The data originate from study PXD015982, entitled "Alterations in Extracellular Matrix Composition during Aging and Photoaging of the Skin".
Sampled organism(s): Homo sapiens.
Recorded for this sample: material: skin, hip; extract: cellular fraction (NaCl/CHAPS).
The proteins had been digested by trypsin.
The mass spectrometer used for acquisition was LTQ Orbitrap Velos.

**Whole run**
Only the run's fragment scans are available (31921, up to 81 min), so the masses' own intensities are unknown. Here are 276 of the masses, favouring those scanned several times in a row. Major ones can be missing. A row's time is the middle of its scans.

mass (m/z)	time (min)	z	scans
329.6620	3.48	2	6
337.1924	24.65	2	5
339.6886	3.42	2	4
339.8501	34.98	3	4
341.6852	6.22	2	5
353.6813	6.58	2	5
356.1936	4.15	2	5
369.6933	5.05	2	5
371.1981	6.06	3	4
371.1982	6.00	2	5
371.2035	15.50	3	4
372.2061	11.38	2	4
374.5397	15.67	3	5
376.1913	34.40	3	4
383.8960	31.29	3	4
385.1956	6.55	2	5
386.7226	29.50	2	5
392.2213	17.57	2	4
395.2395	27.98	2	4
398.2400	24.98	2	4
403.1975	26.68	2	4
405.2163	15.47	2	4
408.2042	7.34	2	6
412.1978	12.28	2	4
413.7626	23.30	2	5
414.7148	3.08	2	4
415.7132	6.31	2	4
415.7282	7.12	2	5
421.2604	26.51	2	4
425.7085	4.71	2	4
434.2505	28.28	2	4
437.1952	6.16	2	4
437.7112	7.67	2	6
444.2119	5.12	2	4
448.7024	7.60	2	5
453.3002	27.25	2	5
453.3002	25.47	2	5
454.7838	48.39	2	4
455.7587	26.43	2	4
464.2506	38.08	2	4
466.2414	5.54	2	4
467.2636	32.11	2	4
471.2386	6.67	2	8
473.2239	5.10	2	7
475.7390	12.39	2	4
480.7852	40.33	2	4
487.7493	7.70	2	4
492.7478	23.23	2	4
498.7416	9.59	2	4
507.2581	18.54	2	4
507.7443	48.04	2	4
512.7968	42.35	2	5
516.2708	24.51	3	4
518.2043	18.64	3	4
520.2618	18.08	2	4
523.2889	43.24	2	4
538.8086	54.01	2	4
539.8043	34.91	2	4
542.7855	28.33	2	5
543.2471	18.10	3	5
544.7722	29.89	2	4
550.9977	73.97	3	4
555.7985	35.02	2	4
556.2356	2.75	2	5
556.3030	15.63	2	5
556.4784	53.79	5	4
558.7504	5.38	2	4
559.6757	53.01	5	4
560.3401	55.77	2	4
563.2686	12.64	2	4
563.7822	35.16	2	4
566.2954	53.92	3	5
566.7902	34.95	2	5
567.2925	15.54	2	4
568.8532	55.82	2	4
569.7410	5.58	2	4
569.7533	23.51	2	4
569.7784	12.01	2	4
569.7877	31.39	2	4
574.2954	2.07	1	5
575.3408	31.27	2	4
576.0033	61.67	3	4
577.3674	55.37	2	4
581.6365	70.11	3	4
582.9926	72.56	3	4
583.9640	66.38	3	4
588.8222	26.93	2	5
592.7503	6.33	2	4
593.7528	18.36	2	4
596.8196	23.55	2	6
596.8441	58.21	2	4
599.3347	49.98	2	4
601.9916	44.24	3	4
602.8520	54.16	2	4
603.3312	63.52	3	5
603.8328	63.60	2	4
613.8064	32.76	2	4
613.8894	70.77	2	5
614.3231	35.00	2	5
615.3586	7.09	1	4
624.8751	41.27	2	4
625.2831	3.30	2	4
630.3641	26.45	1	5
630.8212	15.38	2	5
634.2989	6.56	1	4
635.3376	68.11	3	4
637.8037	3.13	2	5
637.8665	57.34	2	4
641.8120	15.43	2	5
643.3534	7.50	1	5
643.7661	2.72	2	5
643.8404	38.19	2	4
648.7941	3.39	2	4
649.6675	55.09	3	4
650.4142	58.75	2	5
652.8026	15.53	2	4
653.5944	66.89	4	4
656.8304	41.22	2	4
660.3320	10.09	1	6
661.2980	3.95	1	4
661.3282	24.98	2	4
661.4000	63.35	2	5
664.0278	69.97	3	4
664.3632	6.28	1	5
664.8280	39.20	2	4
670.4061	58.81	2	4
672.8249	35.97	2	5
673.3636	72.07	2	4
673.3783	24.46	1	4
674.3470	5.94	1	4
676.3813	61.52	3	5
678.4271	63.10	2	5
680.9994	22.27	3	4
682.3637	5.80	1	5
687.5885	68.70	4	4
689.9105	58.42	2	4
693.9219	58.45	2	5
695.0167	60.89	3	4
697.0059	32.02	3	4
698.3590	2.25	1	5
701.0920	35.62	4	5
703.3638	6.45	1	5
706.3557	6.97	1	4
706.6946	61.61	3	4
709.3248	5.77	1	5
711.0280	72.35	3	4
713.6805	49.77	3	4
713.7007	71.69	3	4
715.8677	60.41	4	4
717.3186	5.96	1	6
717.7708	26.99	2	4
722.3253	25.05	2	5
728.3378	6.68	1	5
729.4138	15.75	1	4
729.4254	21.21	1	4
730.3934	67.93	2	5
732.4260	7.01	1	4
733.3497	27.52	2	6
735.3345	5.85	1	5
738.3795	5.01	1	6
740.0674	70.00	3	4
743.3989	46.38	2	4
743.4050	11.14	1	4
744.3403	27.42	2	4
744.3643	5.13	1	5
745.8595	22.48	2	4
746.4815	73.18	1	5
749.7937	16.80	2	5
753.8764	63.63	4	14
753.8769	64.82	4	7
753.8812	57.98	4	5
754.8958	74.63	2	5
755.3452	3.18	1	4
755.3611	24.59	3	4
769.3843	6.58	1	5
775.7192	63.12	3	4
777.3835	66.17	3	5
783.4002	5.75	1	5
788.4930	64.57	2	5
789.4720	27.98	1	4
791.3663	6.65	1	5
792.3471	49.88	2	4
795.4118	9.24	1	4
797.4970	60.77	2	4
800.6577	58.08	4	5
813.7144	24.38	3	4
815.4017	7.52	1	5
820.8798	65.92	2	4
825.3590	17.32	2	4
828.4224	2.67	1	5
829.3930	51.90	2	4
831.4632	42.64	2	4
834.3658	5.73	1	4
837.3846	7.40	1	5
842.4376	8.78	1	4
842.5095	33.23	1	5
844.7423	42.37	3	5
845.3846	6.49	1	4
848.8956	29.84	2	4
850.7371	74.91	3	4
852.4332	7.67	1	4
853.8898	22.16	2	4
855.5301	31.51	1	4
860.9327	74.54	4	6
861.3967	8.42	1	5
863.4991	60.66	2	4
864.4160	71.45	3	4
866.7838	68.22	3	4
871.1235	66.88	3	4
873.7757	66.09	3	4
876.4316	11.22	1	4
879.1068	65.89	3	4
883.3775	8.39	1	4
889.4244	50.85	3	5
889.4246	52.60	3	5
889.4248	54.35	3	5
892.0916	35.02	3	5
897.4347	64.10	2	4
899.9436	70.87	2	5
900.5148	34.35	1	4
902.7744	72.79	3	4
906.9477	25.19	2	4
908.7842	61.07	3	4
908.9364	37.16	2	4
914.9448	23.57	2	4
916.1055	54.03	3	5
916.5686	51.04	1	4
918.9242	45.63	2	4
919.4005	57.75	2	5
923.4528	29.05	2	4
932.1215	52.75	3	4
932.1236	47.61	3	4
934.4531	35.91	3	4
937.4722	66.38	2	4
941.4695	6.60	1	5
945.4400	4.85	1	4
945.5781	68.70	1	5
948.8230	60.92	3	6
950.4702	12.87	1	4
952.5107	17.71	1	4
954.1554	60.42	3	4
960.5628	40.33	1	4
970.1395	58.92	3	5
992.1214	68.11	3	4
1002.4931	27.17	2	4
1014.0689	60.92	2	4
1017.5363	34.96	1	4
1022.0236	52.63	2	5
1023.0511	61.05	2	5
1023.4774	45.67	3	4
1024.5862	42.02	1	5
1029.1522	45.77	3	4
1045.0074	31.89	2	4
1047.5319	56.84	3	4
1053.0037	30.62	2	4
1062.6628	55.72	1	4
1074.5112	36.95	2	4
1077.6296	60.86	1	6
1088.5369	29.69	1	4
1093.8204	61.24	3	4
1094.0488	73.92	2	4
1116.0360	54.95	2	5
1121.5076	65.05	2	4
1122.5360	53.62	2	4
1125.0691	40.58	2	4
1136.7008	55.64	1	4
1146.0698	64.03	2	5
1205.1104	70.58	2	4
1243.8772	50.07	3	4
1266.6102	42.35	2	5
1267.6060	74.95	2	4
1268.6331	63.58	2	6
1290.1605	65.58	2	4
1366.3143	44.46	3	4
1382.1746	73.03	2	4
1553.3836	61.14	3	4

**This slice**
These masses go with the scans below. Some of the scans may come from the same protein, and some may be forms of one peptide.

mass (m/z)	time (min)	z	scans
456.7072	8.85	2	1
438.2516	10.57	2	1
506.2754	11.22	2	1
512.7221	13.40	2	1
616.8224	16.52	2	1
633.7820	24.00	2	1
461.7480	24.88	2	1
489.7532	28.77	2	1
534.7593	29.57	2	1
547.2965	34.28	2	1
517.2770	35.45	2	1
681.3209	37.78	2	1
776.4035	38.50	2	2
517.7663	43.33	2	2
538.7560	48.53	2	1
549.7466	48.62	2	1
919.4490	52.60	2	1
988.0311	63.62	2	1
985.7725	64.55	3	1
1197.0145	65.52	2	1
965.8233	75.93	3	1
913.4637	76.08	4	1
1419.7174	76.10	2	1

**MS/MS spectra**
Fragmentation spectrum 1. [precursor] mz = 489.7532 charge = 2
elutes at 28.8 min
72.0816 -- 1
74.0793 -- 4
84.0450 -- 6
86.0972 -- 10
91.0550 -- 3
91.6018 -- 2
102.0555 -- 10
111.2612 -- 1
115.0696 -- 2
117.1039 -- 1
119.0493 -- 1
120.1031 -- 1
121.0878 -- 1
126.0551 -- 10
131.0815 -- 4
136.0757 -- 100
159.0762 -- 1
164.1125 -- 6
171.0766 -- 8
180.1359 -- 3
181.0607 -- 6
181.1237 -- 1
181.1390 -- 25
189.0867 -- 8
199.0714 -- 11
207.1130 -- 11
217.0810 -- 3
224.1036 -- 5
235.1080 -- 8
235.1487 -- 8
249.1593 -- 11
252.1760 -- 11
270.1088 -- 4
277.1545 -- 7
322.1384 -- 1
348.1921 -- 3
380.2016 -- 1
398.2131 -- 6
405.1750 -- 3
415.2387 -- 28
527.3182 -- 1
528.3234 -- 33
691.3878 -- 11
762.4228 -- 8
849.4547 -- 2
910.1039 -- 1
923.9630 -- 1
Peaks accounted for:
mz,ion
84.05,E-H2O immonium
86.10,L/I immonium
102.06,a1
131.08,int. SA-CO
136.08,Y immonium
159.08,int. SA
164.11,y1-NH3
181.14,y1
189.09,a2
199.07,b2-H2O
207.11,int. AY-CO
217.08,b2
235.11,int. AY
235.15,y2-NH3
249.16,int. YL-CO
252.18,y2
270.11,b3-H2O
277.15,int. YL
322.14,int. SAY
348.19,int. AYL
398.21,y3-NH3
415.24,y3
528.32,y4
691.39,y5
762.42,y6
849.45,y7
Possible sequences:
1. ESAYLYAR[+6.0201]: 0.99
From: Mimecan (OGN, P20774)

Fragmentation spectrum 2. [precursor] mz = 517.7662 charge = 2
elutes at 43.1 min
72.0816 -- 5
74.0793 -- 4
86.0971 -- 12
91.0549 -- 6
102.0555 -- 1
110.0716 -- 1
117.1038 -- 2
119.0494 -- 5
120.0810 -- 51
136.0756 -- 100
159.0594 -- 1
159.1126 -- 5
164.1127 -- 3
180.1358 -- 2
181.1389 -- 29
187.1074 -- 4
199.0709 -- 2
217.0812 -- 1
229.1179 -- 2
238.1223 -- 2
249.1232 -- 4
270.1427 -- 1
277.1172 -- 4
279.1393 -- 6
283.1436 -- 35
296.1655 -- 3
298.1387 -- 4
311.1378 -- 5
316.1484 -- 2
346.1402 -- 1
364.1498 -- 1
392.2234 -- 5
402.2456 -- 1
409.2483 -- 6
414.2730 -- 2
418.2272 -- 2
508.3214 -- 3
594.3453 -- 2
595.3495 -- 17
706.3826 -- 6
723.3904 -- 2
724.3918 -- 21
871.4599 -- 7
Peaks accounted for:
mz,ion
72.08,V immonium
86.10,L/I immonium
102.06,E immonium
120.08,F immonium
136.08,Y immonium
159.11,int. SV-CO
164.11,y1-NH3
181.14,y1
187.11,int. SV
199.07,int. ES-H2O
217.08,int. ES
229.12,int. LD
249.12,int. FE-CO
277.12,int. FE
279.14,y2-NH3
283.14,a2
296.17,y2
298.14,int. ESV-H2O
311.14,b2
316.15,int. ESV
346.14,int. FES-H2O
364.15,int. FES
392.22,y3-NH3
409.25,y3
508.32,y4
595.35,y5
706.38,y6-H2O
724.39,y6
871.46,y7
Possible sequences:
1. YFESVLDR[+6.0201]: 0.99
From: Dermatopontin (DPT, Q07507)

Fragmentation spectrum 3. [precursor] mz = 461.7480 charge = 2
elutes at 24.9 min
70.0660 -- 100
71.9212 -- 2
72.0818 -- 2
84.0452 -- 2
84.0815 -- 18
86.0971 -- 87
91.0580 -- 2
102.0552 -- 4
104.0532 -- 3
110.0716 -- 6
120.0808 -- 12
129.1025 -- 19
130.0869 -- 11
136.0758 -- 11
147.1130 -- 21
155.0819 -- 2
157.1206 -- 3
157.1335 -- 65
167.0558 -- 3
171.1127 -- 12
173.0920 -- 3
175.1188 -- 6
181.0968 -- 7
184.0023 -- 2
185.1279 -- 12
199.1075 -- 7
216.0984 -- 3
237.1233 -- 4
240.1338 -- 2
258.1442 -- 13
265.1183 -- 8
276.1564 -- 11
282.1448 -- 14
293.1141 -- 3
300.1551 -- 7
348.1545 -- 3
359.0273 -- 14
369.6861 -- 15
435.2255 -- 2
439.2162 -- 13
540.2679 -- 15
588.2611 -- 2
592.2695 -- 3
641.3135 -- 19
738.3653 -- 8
Peaks accounted for:
mz,ion
70.07,P immonium
84.05,E-H2O immonium
84.08,K-NH3 immonium
86.10,L/I immonium
102.06,E immonium
129.10,y1-H2O
130.09,y1-NH3
136.08,Y immonium
147.11,y1
157.13,a2
171.11,int. PT-CO
181.10,int. PT-H2O
185.13,b2
199.11,int. PT
237.12,int. TY-CO
258.14,y2-H2O
265.12,int. TY
276.16,y2
282.14,int. PTT-H2O
293.11,int. YE
300.16,int. PTT
369.69,y6²⁺
439.22,y3
540.27,y4
641.31,y5
738.37,y6
Possible sequences:
1. ALPTTYEK: 0.99
From: Complement component C9 (C9, P02748)

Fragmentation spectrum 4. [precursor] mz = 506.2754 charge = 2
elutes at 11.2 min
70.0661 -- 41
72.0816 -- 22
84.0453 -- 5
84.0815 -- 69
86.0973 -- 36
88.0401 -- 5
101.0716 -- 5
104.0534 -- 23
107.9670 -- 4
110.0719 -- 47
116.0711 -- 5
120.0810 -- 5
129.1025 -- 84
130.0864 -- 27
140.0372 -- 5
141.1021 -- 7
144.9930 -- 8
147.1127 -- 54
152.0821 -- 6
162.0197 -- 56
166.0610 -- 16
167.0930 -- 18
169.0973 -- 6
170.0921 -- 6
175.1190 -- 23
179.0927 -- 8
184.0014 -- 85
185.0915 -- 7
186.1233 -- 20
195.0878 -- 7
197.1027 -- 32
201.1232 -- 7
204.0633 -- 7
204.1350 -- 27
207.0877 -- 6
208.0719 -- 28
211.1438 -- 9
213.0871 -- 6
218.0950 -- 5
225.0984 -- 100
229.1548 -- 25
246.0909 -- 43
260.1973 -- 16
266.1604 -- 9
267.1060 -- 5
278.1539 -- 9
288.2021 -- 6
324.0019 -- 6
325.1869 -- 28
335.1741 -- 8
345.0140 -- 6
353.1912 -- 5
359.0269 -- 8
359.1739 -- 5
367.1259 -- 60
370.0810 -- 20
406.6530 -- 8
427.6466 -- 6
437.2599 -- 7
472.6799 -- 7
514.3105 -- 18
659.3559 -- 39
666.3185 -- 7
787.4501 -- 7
Peaks accounted for:
mz,ion
70.07,P immonium
84.08,K-NH3 immonium
86.10,L/I immonium
104.05,M immonium
110.07,H immonium
129.10,y1-H2O
130.09,y1-NH3
147.11,y1
186.12,y2-H2O
197.10,a2
204.14,y2
207.09,b2-H2O
225.10,b2
325.19,int. PLN
335.17,y3
353.19,b3
359.17,int. LNM
659.36,y6
787.45,y7
Possible sequences:
1. SHKPLNMGK: 0.99
From: Complement C4-B (C4B, P0C0L5) (or a close relative)

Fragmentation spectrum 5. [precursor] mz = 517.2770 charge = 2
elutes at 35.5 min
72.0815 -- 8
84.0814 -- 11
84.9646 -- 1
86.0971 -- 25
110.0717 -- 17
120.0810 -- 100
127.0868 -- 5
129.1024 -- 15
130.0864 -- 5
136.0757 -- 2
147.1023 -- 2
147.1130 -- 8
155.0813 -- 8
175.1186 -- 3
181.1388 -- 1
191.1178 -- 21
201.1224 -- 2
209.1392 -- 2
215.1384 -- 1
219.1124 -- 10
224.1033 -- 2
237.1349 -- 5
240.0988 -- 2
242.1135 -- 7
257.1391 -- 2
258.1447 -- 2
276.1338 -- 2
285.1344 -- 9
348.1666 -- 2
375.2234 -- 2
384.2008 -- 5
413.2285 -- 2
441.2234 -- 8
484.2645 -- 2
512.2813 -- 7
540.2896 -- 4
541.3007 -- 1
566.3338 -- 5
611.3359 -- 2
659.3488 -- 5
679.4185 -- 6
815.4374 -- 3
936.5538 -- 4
Peaks accounted for:
mz,ion
72.08,V immonium
84.08,K-NH3 immonium
110.07,H immonium
120.08,F immonium
129.10,y1-H2O
130.09,y1-NH3
147.11,y1
191.12,a2
209.14,int. HV-CO
219.11,b2
237.13,int. HV
257.14,int. FH-CO
258.14,y2-H2O
276.13,b3
285.13,int. FH
375.22,y3
384.20,int. VFH
441.22,int. GVFH
512.28,y4
659.35,y5
815.44,y7
Possible sequences:
1. FAGVFHVEK: 0.99
From: CD44 antigen (CD44, P16070)

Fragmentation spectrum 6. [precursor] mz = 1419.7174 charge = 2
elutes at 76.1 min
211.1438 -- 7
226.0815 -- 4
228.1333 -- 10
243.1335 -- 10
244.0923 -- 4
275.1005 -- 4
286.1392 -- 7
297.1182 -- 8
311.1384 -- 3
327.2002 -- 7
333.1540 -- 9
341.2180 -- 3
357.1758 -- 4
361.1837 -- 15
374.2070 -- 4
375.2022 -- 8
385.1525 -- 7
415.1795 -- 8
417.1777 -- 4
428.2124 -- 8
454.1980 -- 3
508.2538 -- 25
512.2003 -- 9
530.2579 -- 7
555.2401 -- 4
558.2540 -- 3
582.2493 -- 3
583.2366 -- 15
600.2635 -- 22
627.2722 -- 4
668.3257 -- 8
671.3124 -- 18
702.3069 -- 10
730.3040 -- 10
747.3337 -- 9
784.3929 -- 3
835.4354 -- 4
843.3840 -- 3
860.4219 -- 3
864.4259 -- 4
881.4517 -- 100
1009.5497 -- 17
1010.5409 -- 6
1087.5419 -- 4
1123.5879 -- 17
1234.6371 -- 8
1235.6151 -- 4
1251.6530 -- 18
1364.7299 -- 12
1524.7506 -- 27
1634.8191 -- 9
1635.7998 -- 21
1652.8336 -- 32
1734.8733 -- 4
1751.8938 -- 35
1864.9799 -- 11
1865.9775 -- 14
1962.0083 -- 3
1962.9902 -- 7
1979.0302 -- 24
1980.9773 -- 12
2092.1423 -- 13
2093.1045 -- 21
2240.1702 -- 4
Peaks accounted for:
mz,ion
211.14,int. PL
226.08,int. EN-H2O
228.13,int. LN
243.13,int. LE
244.09,int. EN
286.14,b3
311.14,int. YF
333.15,int. NAF
341.22,int. LNL
357.18,int. LEN
361.18,y3
374.21,int. PLY
375.20,int. FLN
415.18,b4
428.21,int. LENA
508.25,y4
512.20,b5-NH3
582.25,b6-H2O
583.24,b6-NH3
600.26,b6
671.31,y5
730.30,b7-NH3
747.33,b7
784.39,y6
843.38,b8-NH3
860.42,b8
864.43,y7-NH3
881.45,y7
1009.55,y8
1087.54,b10
1123.59,y9
1234.64,y10-NH3
1251.65,y10
1364.73,y11
1524.75,y12
1634.82,y13-H2O
1635.80,y13-NH3
1652.83,y13
1734.87,y14-NH3
1751.89,y14
1864.98,y15
1865.98,y15 isotope
1962.01,y16-NH3
1979.03,y16
2092.14,y17
Possible sequences:
1. GDLENAFLNLVQC[+57.0215]IQNKPLYFADR: 0.99
From: Annexin A2 (ANXA2, P07355)

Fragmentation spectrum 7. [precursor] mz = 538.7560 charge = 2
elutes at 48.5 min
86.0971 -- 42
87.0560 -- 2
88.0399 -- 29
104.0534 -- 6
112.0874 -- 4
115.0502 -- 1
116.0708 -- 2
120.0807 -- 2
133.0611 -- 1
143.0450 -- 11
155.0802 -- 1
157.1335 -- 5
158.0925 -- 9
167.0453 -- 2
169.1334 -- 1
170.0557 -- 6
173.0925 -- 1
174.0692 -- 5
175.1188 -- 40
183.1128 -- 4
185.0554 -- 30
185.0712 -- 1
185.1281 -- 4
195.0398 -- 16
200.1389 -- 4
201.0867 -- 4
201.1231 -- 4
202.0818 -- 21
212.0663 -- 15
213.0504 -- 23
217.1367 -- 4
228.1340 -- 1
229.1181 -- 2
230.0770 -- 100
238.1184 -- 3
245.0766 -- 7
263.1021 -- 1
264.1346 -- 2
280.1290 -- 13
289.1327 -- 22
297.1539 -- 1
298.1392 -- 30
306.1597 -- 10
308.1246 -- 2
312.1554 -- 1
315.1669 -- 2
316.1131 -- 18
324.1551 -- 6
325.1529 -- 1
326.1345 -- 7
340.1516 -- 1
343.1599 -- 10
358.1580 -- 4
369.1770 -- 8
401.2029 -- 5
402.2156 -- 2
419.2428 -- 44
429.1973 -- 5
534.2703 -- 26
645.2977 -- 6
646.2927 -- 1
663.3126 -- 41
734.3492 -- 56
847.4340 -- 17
Peaks accounted for:
mz,ion
86.10,L/I immonium
87.06,N immonium
88.04,a1
104.05,M immonium
112.09,R-NH3 immonium
157.13,int. LA-CO
158.09,y1-NH3
173.09,int. AE-CO
175.12,y1
185.13,int. LA
200.14,int. NL-CO
201.09,int. AE
201.12,int. DI-CO
202.08,a2
212.07,b2-H2O
213.05,b2-NH3
228.13,int. NL
229.12,int. DI
230.08,b2
245.08,int. ED
289.13,y2-NH3
306.16,y2
315.17,a3
316.11,int. AED
325.15,b3-H2O
326.13,b3-NH3
340.15,int. EDI-H2O
343.16,b3
358.16,int. EDI
402.22,y3-NH3
419.24,y3
429.20,int. LAED
534.27,y4
645.30,y5-H2O
646.29,y5-NH3
663.31,y5
734.35,y6
847.43,y7
Possible sequences:
1. DNLAEDIMR: 0.99
From: Vimentin (VIM, P08670)

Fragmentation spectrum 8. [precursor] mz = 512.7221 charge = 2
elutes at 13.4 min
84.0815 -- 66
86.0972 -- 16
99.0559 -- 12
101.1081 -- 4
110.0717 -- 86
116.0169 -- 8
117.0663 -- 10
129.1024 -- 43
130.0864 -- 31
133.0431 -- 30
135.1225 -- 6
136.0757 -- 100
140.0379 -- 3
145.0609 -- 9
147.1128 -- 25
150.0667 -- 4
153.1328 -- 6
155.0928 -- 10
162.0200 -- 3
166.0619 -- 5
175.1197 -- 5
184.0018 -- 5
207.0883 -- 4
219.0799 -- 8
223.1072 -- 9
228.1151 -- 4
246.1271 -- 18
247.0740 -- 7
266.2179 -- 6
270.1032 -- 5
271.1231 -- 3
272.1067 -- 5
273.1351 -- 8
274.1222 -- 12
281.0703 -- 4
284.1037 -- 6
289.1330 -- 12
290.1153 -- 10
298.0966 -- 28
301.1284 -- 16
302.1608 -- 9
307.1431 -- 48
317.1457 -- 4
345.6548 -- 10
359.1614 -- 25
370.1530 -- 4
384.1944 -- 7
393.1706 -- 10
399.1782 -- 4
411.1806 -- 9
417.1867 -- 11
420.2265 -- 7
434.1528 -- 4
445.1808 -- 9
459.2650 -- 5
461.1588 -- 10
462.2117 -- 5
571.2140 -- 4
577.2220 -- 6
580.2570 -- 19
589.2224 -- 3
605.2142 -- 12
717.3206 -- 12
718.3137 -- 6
Peaks accounted for:
mz,ion
84.08,K-NH3 immonium
86.10,L/I immonium
101.11,K immonium
110.07,H immonium
117.07,a2
129.10,y1-H2O
130.09,y1-NH3
133.04,C(cam) immonium
136.08,Y immonium
145.06,b2
147.11,y1
246.13,int. C[+57.0215]I-CO
270.10,int. HC[+57.0215]-CO
273.14,int. YH-CO
274.12,int. C[+57.0215]I
289.13,y2-H2O
290.12,b3-H2O
298.10,int. HC[+57.0215]
301.13,int. YH
307.14,y2
359.16,y5²⁺
411.18,int. HC[+57.0215]I
417.19,a4
420.23,y3
434.15,int. C[+57.0215]IC[+57.0215]
445.18,b4
461.16,int. YHC[+57.0215]
571.21,int. HC[+57.0215]IC[+57.0215]
577.22,a5
580.26,y4
605.21,b5
717.32,y5
Possible sequences:
1. GSYHC[+57.0215]IC[+57.0215]K: 0.99
From: Fibrillin-1 (FBN1, P35555)

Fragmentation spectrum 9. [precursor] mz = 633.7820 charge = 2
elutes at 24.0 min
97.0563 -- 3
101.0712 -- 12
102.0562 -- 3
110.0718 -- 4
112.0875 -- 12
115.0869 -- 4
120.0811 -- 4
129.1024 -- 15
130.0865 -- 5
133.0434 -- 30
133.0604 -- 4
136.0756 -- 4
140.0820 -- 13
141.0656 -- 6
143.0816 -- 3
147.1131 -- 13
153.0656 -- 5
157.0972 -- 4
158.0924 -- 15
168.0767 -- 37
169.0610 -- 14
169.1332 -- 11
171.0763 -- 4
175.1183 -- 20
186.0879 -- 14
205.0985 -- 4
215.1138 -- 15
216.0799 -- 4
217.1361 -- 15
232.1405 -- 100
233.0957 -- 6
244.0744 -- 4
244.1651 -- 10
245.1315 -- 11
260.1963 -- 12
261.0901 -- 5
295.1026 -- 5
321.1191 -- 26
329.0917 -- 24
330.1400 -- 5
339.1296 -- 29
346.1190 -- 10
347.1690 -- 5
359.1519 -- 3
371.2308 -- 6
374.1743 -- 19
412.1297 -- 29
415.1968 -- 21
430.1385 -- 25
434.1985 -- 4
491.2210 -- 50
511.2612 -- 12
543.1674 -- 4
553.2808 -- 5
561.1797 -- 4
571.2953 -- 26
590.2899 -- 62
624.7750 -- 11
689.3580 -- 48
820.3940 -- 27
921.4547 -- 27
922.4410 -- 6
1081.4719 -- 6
Peaks accounted for:
mz,ion
101.07,a1
112.09,R-NH3 immonium
129.10,int. VG-CO
133.04,C(cam) immonium
157.10,int. VG
158.09,a2
168.08,b2-H2O
169.06,b2-NH3
175.12,y1
186.09,b2
205.10,int. TM-CO
215.11,y2-NH3
232.14,y2
233.10,int. TM
329.09,b3-NH3
330.14,y3-NH3
346.12,b3
347.17,y3
430.14,b4-NH3
434.20,y4
491.22,y5
561.18,b5-NH3
590.29,y6
624.78,precursor-H2O²⁺
689.36,y7
820.39,y8
921.45,y9
1081.47,y10
Possible sequences:
1. QGC[+57.0215]TMVVGSDGR: 0.99
From: Phosphoglucomutase-like protein 5 (PGM5, Q15124)

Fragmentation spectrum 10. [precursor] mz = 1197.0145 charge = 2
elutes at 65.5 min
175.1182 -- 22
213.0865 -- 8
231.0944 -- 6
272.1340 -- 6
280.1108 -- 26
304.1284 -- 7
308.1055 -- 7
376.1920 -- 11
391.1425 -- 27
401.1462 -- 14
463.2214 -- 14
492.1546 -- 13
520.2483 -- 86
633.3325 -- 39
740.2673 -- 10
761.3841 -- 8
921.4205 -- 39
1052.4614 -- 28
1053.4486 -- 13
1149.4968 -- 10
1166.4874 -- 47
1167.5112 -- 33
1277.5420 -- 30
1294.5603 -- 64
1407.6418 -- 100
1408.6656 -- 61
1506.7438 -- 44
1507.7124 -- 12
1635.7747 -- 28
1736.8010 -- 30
Peaks accounted for:
mz,ion
175.12,y1
272.13,y2-NH3
280.11,int. C[+57.0215]F-CO
308.11,int. C[+57.0215]F
376.19,y3
463.22,y4
492.15,b4-H2O
520.25,y5
633.33,y6
740.27,b6-H2O
761.38,y7
921.42,y8
1052.46,y9
1149.50,y10-NH3
1166.49,y10
1277.54,y11-NH3
1294.56,y11
1407.64,y12
1635.77,y14
1736.80,y15
Possible sequences:
1. EGYC[+57.0215]FTEVLQNMC[+57.0215]QIGSSNR: 0.99
From: Fibrillin-1 (FBN1, P35555)

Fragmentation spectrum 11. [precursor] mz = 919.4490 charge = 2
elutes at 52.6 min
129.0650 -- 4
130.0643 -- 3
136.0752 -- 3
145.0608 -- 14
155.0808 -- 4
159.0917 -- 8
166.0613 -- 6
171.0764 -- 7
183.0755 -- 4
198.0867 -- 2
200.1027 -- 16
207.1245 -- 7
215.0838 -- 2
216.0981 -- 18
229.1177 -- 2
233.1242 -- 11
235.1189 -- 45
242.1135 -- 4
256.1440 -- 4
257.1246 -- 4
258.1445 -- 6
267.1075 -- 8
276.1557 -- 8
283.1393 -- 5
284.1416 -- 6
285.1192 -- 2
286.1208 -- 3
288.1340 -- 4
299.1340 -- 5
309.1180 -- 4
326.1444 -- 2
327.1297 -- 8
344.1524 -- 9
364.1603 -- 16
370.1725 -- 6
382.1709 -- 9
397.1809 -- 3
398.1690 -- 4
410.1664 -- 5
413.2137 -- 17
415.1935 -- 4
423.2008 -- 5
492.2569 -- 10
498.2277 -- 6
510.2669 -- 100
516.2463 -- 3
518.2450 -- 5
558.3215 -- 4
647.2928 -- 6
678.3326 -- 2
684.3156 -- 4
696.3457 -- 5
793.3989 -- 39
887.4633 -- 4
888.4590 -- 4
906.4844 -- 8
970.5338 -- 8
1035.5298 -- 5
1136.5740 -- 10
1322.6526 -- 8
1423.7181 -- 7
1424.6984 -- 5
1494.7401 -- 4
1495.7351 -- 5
Peaks accounted for:
mz,ion
129.07,int. GA
145.06,b2
159.09,W immonium
198.09,b3-H2O
200.10,int. AQ
207.12,int. PH-CO
216.10,b3
235.12,int. PH
256.14,int. PW-CO
257.12,int. GAQ
258.14,y2-H2O
267.11,int. HE
276.16,y2
284.14,int. PW
288.13,int. TW
326.14,b4-H2O
327.13,b4-NH3
344.15,b4
364.16,int. PHE
397.18,b5-H2O
398.17,b5-NH3
413.21,y3
415.19,b5
492.26,y4-H2O
498.23,b6-H2O
510.27,y4
516.25,b6
647.29,int. PWPHE
678.33,y5-H2O
684.32,b7-H2O
696.35,y5
793.40,y6
906.48,y7
1035.53,y8
1136.57,y9
1322.65,y10
1494.74,y12
1495.74,y12 isotope
Possible sequences:
1. SGAQATWTELPWPHEK: 0.99
From: Hemopexin (HPX, P02790)

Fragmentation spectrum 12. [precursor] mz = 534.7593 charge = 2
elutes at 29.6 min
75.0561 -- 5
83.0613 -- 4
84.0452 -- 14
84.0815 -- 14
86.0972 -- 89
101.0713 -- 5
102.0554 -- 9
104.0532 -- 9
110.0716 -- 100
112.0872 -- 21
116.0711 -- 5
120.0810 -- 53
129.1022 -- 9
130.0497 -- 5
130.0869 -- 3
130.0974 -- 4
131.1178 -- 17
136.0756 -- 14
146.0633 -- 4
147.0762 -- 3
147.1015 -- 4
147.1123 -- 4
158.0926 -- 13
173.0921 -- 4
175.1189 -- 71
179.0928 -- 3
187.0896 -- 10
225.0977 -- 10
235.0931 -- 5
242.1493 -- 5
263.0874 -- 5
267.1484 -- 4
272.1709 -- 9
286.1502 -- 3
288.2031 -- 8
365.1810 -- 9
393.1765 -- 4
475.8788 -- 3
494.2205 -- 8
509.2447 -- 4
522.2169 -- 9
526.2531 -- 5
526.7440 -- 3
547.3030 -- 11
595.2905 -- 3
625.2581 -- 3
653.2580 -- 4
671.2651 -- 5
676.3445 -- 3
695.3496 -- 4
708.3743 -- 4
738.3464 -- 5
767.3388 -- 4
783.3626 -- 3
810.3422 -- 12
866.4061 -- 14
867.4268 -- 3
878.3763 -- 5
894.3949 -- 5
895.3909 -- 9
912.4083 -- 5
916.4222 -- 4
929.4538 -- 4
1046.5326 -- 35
Peaks accounted for:
mz,ion
84.05,E-H2O immonium
86.10,L/I immonium
101.07,Q immonium
102.06,E immonium
104.05,M immonium
112.09,R-NH3 immonium
158.09,y1-NH3
175.12,y1
242.15,b2
286.15,y2-NH3
365.18,a3
393.18,b3
494.22,a4
522.22,b4
547.30,y4
625.26,a5
653.26,b5
676.34,y5
810.34,y6-NH3
866.41,a7
894.39,b7
Possible sequences:
1. LQEEMLQR + a sodium ion in place of a proton (+21.982 Da) (site open): 0.90
From: Vimentin (VIM, P08670)

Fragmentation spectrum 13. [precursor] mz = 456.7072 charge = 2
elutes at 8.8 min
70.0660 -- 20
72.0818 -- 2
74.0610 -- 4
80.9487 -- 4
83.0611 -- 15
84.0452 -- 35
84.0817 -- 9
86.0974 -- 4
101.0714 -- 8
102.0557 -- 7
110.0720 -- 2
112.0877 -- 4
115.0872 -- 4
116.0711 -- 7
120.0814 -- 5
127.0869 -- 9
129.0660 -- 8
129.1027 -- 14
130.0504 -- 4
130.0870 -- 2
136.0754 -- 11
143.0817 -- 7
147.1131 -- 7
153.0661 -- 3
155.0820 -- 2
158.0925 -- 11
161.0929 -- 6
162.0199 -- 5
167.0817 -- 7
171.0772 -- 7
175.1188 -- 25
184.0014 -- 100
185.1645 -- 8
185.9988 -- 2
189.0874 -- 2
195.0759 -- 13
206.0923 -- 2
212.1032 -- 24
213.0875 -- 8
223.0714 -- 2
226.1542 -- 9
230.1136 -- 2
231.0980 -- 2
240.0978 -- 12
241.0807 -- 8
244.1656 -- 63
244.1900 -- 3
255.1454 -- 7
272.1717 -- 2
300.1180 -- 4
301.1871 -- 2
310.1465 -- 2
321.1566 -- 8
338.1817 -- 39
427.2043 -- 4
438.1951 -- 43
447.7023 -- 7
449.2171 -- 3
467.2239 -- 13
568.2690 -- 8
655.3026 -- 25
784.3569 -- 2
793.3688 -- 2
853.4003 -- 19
Peaks accounted for:
mz,ion
74.06,T immonium
84.05,E-H2O immonium
101.07,a1
102.06,E immonium
112.09,R-NH3 immonium
136.08,Y immonium
158.09,y1-NH3
175.12,y1
230.11,a2
240.10,b2-H2O
241.08,b2-NH3
321.16,y2-NH3
338.18,y2
447.70,precursor-H2O²⁺
449.22,y3-H2O
467.22,y3
568.27,y4
655.30,y5
Possible sequences:
1. QESTEYR: 0.99
From: Vimentin (VIM, P08670)

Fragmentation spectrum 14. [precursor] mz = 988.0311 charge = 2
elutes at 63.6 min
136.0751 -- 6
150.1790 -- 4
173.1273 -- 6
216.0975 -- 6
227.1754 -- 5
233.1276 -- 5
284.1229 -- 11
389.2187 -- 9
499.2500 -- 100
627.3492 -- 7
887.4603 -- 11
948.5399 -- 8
Peaks accounted for:
mz,ion
136.08,Y immonium
216.10,int. NT
227.18,int. LL
389.22,int. PYK
499.25,y5
627.35,y6
887.46,y8
Possible sequences:
1. VNTFSALLLEPYKPPSAQ: 0.60
From: ATPase GET3 (GET3, O43681), if the peptide is right

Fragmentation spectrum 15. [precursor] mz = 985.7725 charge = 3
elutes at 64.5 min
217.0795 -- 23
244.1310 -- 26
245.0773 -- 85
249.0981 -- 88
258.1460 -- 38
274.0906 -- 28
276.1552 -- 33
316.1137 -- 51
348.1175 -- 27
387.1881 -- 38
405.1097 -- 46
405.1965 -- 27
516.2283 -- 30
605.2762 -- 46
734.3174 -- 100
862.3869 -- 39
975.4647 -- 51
Peaks accounted for:
mz,ion
217.08,int. ES
244.13,int. DK
245.08,int. DE
258.15,y2-H2O
276.16,y2
316.11,b3
387.19,y3-H2O
405.11,int. DEC[+57.0215]
405.20,y3
516.23,y4-H2O
605.28,y5
734.32,y6
862.39,y7
975.46,y8
Possible sequences:
1. EADEC[+57.0215]IESEDKTLAEM[+15.9949]LLQEAEEEK: 0.90
From: Olfactomedin-like protein 1 (OLFML1, Q6UWY5)

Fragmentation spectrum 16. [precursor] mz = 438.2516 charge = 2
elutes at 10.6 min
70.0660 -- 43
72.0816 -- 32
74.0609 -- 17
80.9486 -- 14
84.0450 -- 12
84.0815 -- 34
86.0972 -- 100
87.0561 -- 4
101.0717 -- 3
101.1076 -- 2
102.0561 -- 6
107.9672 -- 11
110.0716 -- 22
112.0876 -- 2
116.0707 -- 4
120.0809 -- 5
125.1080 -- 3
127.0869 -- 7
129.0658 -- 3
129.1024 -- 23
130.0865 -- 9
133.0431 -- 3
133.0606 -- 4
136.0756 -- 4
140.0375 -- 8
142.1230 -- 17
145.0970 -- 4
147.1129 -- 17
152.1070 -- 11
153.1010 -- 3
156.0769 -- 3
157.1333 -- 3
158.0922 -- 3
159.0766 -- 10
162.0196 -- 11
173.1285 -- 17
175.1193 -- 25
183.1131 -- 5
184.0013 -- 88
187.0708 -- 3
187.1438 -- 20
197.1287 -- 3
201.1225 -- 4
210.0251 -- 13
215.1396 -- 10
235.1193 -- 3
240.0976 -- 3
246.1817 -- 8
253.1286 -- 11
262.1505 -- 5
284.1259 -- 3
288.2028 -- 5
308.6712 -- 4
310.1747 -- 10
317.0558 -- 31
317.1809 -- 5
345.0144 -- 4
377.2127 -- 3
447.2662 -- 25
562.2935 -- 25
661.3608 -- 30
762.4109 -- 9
Peaks accounted for:
mz,ion
72.08,V immonium
74.06,T immonium
86.10,L/I immonium
87.06,N immonium
112.09,R-NH3 immonium
158.09,y1-NH3
175.12,y1
187.14,a2
197.13,b2-H2O
215.14,b2
262.15,y2
562.29,y5
661.36,y6
762.41,y7
Possible sequences:
1. ITVNSVSR: 0.98
From: Fc receptor-like protein 3 (FCRL3, Q96P31)

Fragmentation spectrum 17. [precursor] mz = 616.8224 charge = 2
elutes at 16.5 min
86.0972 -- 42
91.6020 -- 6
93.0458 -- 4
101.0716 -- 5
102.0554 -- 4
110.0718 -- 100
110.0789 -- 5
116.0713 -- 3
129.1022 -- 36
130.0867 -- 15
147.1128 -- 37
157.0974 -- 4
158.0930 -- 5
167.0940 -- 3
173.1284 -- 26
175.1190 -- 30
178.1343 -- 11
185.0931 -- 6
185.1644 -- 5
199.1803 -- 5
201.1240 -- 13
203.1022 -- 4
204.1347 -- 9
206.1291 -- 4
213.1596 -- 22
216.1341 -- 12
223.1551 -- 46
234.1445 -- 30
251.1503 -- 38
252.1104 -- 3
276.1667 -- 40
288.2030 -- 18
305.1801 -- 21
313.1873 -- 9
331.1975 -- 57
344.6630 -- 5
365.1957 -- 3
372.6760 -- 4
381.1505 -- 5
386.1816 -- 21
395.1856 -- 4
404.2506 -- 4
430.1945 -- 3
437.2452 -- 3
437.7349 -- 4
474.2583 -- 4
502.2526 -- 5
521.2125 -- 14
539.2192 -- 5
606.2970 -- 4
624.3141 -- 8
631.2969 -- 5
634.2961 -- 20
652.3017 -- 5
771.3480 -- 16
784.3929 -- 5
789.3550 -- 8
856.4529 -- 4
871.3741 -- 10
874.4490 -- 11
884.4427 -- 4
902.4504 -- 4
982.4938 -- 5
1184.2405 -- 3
Peaks accounted for:
mz,ion
86.10,L/I immonium
102.06,E immonium
110.07,H immonium
129.10,y1-H2O
130.09,y1-NH3
147.11,y1
157.10,int. PS-CO
185.09,int. PS
216.13,y2-H2O
223.16,a2
234.14,y2
251.15,b2
252.11,int. GGH
313.19,y3-H2O
331.20,y3
344.66,b7²⁺
365.20,b4
381.15,int. GGHE
386.18,b8-H2O²⁺
395.19,b8²⁺
474.26,a5
502.25,b5
631.30,b6
771.35,b8-H2O
789.36,b8
874.45,a9
884.44,b9-H2O
902.45,b9
982.49,y10
Possible sequences:
1. HLGGHEGTIPSK: 0.99
From: Acyl-coenzyme A thioesterase 1 (ACOT1, Q86TX2) (or a close relative)

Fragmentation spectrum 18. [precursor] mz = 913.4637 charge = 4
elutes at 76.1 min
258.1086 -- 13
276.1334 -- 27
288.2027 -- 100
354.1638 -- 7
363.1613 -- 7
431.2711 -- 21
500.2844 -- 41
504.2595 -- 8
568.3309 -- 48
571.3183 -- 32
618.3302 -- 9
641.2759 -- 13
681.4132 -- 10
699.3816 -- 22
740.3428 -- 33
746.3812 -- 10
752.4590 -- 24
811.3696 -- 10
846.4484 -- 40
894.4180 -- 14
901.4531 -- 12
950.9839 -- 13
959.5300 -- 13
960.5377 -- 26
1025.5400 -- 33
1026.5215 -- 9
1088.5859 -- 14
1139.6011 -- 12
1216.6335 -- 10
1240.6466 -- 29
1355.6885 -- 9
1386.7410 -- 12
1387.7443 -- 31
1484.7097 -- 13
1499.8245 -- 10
Peaks accounted for:
mz,ion
276.13,b2
363.16,b3
431.27,y3
568.33,y4
618.33,b6
681.41,y5
746.38,b8
752.46,y6
901.45,y15²⁺
950.98,y16²⁺
1139.60,y9
1240.65,y10
1355.69,y11
1484.71,y12
Possible sequences:
1. FQSAAIGALQEASEAYLVGLFEDTNLC[+57.0215]AIHAK[+57.0215]R: 0.35
From: Histone H3.3 (H3-3A, P84243), if the peptide is right

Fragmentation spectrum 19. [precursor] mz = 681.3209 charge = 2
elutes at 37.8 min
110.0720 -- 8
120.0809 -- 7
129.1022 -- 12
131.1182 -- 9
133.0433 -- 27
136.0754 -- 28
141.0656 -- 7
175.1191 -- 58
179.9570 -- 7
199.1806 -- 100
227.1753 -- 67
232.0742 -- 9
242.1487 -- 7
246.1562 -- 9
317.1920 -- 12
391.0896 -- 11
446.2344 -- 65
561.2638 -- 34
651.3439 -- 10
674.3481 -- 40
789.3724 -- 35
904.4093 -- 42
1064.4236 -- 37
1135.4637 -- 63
Peaks accounted for:
mz,ion
133.04,C(cam) immonium
175.12,y1
199.18,a2
227.18,b2
232.07,int. AC[+57.0215]
246.16,y2
317.19,y3
391.09,int. C[+57.0215]DD
446.23,y4
561.26,y5
674.35,y6
789.37,y7
904.41,y8
1064.42,y9
1135.46,y10
Possible sequences:
1. ILAC[+57.0215]DDLDEAAR: 0.99
From: Succinate--CoA ligase [ADP-forming] subunit beta, mitochondrial (SUCLA2, Q9P2R7)

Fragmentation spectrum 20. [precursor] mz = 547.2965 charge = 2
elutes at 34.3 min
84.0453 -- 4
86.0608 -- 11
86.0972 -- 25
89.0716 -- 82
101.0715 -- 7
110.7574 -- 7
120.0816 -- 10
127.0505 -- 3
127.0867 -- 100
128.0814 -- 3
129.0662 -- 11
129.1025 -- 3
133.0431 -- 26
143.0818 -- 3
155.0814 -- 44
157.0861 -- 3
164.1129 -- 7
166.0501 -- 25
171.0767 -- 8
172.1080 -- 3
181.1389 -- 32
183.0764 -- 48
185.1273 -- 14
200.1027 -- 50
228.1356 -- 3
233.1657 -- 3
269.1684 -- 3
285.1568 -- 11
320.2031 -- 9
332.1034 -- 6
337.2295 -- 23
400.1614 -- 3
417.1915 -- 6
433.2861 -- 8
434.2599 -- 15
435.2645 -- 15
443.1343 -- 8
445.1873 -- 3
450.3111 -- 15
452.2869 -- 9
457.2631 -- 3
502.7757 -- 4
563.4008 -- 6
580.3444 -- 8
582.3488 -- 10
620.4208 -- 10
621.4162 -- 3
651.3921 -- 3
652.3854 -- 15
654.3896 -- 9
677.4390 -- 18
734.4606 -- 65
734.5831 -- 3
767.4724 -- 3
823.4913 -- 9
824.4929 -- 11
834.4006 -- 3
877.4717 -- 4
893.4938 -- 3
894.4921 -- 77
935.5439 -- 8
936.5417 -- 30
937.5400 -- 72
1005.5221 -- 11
Peaks accounted for:
mz,ion
84.05,Q-NH3 immonium
86.10,L/I immonium
101.07,Q immonium
133.04,C(cam) immonium
164.11,y1-NH3
172.11,a2
181.14,y1
183.08,b2-NH3
200.10,b2
228.14,int. GGL
285.16,int. GGGL
320.20,y3-NH3
332.10,int. C[+57.0215]GGG
337.23,y3
433.29,y4-NH3
450.31,y4
563.40,y5
620.42,y6
677.44,y7
734.46,y8
877.47,y9-NH3
894.49,y9
1005.52,y10-NH3
Possible sequences:
1. AQC[+57.0215]GGGLLGVR[+6.0201]: 0.99
From: Versican core protein (VCAN, P13611)

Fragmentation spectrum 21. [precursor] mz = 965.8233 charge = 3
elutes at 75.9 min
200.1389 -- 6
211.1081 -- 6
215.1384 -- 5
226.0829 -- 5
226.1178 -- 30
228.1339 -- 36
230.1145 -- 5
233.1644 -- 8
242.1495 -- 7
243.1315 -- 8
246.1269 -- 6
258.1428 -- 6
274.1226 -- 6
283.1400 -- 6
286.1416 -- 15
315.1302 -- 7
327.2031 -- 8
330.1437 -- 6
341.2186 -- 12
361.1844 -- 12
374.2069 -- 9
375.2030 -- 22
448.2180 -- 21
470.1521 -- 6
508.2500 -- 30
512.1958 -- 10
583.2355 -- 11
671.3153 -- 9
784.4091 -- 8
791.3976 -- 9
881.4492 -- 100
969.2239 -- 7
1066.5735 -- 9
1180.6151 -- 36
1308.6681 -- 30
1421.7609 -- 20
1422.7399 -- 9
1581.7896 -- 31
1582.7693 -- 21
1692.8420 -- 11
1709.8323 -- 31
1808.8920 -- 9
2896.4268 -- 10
Against scan 6, the neutral mass is about 57.03 Da heavier. The peaks in common include scan 6's b3, y3, y4, y5, y6 and y7. Shifted by that mass: scan 6's y8 to 1066.57, y9 to 1180.62, y10 to 1308.67, y11 to 1421.76, y12 to 1581.79.
Peaks accounted for:
mz,ion
200.14,int. LN-CO
228.13,int. LN
242.15,int. IQ
246.13,int. C[+57.0215]I-CO
258.14,a3
274.12,int. C[+57.0215]I
286.14,b3
315.13,int. ENA
327.20,int. NLV
341.22,int. LNL
361.18,y3
374.21,int. PLY
375.20,int. FLN
508.25,y4
512.20,b5-NH3
583.24,b6-NH3
671.32,y5
784.41,y6
791.40,y12²⁺
881.45,y7
1066.57,y8
1180.62,y9
1308.67,y10
1421.76,y11
1581.79,y12
1692.84,y13-NH3
1709.83,y13
1808.89,y14
Possible sequences:
1. GDLENAFLNLVQC[+57.0215]IQNK[+57.0215]PLYFADR: 0.90
From: Annexin A2 (ANXA2, P07355)

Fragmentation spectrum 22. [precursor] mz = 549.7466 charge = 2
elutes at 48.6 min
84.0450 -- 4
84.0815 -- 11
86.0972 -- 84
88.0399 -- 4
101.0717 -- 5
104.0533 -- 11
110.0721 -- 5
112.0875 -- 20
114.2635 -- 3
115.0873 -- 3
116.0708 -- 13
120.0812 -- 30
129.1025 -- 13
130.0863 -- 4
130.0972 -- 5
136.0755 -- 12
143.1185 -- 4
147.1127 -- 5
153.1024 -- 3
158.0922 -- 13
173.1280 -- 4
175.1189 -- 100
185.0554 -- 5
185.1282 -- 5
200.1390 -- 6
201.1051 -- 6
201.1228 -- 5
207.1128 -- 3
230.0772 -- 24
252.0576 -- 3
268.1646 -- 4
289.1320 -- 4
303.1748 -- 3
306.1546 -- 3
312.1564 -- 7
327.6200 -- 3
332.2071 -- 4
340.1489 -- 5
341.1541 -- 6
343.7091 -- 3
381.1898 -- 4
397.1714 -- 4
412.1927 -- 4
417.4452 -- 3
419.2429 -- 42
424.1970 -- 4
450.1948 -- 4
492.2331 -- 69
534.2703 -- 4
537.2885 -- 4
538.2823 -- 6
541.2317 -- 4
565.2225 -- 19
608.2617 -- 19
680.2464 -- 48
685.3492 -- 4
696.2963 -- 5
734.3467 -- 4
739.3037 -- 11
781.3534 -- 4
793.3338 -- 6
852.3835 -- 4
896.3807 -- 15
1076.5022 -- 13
Relative to scan 7, the neutral mass is about 21.98 Da heavier. The peaks in common include that scan's y1, y3, y4 and y6. Shifted by that mass: scan 7's b2 to 252.06.
Peaks accounted for:
mz,ion
84.05,E-H2O immonium
86.10,L/I immonium
88.04,D immonium
104.05,M immonium
112.09,R-NH3 immonium
158.09,y1-NH3
175.12,y1
185.13,int. LA
252.06,b2
289.13,y2-NH3
419.24,y3
534.27,y4
541.23,precursor-NH3²⁺
565.22,b5
680.25,b6
734.35,y6
793.33,b7
Possible sequences:
1. DNLAEDIMR + a sodium ion in place of a proton (+21.982 Da) (site open): 0.90
From: Vimentin (VIM, P08670)

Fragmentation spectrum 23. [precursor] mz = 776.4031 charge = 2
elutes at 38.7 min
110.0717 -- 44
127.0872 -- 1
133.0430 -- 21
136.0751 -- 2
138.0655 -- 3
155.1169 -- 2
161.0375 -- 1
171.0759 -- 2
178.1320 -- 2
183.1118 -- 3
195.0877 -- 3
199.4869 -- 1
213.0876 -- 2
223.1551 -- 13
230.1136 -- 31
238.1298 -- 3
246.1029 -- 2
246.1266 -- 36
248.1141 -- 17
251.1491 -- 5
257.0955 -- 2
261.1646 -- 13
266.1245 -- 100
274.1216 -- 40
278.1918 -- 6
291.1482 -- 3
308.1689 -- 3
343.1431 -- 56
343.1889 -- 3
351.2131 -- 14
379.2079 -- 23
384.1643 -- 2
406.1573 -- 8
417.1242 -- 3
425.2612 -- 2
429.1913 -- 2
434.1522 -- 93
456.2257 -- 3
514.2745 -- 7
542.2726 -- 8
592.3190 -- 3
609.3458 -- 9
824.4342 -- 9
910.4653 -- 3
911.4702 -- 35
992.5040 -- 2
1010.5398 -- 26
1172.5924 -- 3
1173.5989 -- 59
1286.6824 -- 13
Peaks accounted for:
mz,ion
110.07,H immonium
136.08,Y immonium
238.13,a2
248.11,b2-H2O
266.12,b2
351.21,a3
379.21,b3
542.27,b4
824.43,y7
992.50,y9-H2O
1010.54,y9
1173.60,y10
1286.68,y11
Possible sequences:
1. QHLYSVFDRATSK: 0.85
From: Retinol-binding protein 3 (RBP3, P10745)

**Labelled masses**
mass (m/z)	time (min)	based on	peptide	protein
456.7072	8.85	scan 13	QESTEYR	VIM
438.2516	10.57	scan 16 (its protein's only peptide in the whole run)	ITVNSVSR	FCRL3 (rests on one peptide)
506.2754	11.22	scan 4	SHKPLNMGK	C4B (or a close relative)
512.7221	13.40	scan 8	GSYHC[+57.0215]IC[+57.0215]K	FBN1
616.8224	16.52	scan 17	HLGGHEGTIPSK	ACOT1 (or a close relative)
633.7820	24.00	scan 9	QGC[+57.0215]TMVVGSDGR	PGM5
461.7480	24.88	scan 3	ALPTTYEK	C9
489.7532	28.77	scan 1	ESAYLYAR[+6.0201]	OGN
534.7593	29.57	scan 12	LQEEMLQR and a sodium ion in place of a proton (+21.982 Da), position not fixed by the fragments	VIM
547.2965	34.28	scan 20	AQC[+57.0215]GGGLLGVR[+6.0201]	VCAN
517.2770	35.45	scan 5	FAGVFHVEK	CD44
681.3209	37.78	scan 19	ILAC[+57.0215]DDLDEAAR	SUCLA2
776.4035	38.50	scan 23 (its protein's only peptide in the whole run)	QHLYSVFDRATSK	RBP3 (rests on one peptide)
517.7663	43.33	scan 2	YFESVLDR[+6.0201]	DPT
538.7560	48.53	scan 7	DNLAEDIMR	VIM
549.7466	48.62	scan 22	DNLAEDIMR and a sodium ion in place of a proton (+21.982 Da), position not fixed by the fragments	VIM
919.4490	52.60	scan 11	SGAQATWTELPWPHEK	HPX
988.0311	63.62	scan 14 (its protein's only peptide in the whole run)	VNTFSALLLEPYKPPSAQ (uncertain)	GET3, if the peptide is right (rests on one peptide)
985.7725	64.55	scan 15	EADEC[+57.0215]IESEDKTLAEM[+15.9949]LLQEAEEEK	OLFML1
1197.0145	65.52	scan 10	EGYC[+57.0215]FTEVLQNMC[+57.0215]QIGSSNR	FBN1
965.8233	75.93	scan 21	GDLENAFLNLVQC[+57.0215]IQNK[+57.0215]PLYFADR	ANXA2
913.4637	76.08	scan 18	FQSAAIGALQEASEAYLVGLFEDTNLC[+57.0215]AIHAK[+57.0215]R (only a guess)	H3-3A, if the peptide is right
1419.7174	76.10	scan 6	GDLENAFLNLVQC[+57.0215]IQNKPLYFADR	ANXA2

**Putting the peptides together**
- Scans 7, 12, 13 and 22: 3 peptides of Vimentin (VIM, P08670). These scans cover residues 176-184, 189-196 and 314-320 of its 466 residues.
- Scans 8 and 10: 2 peptides of Fibrillin-1 (FBN1, P35555). These scans cover residues 2336-2355 and 2423-2430 of its 2871 residues.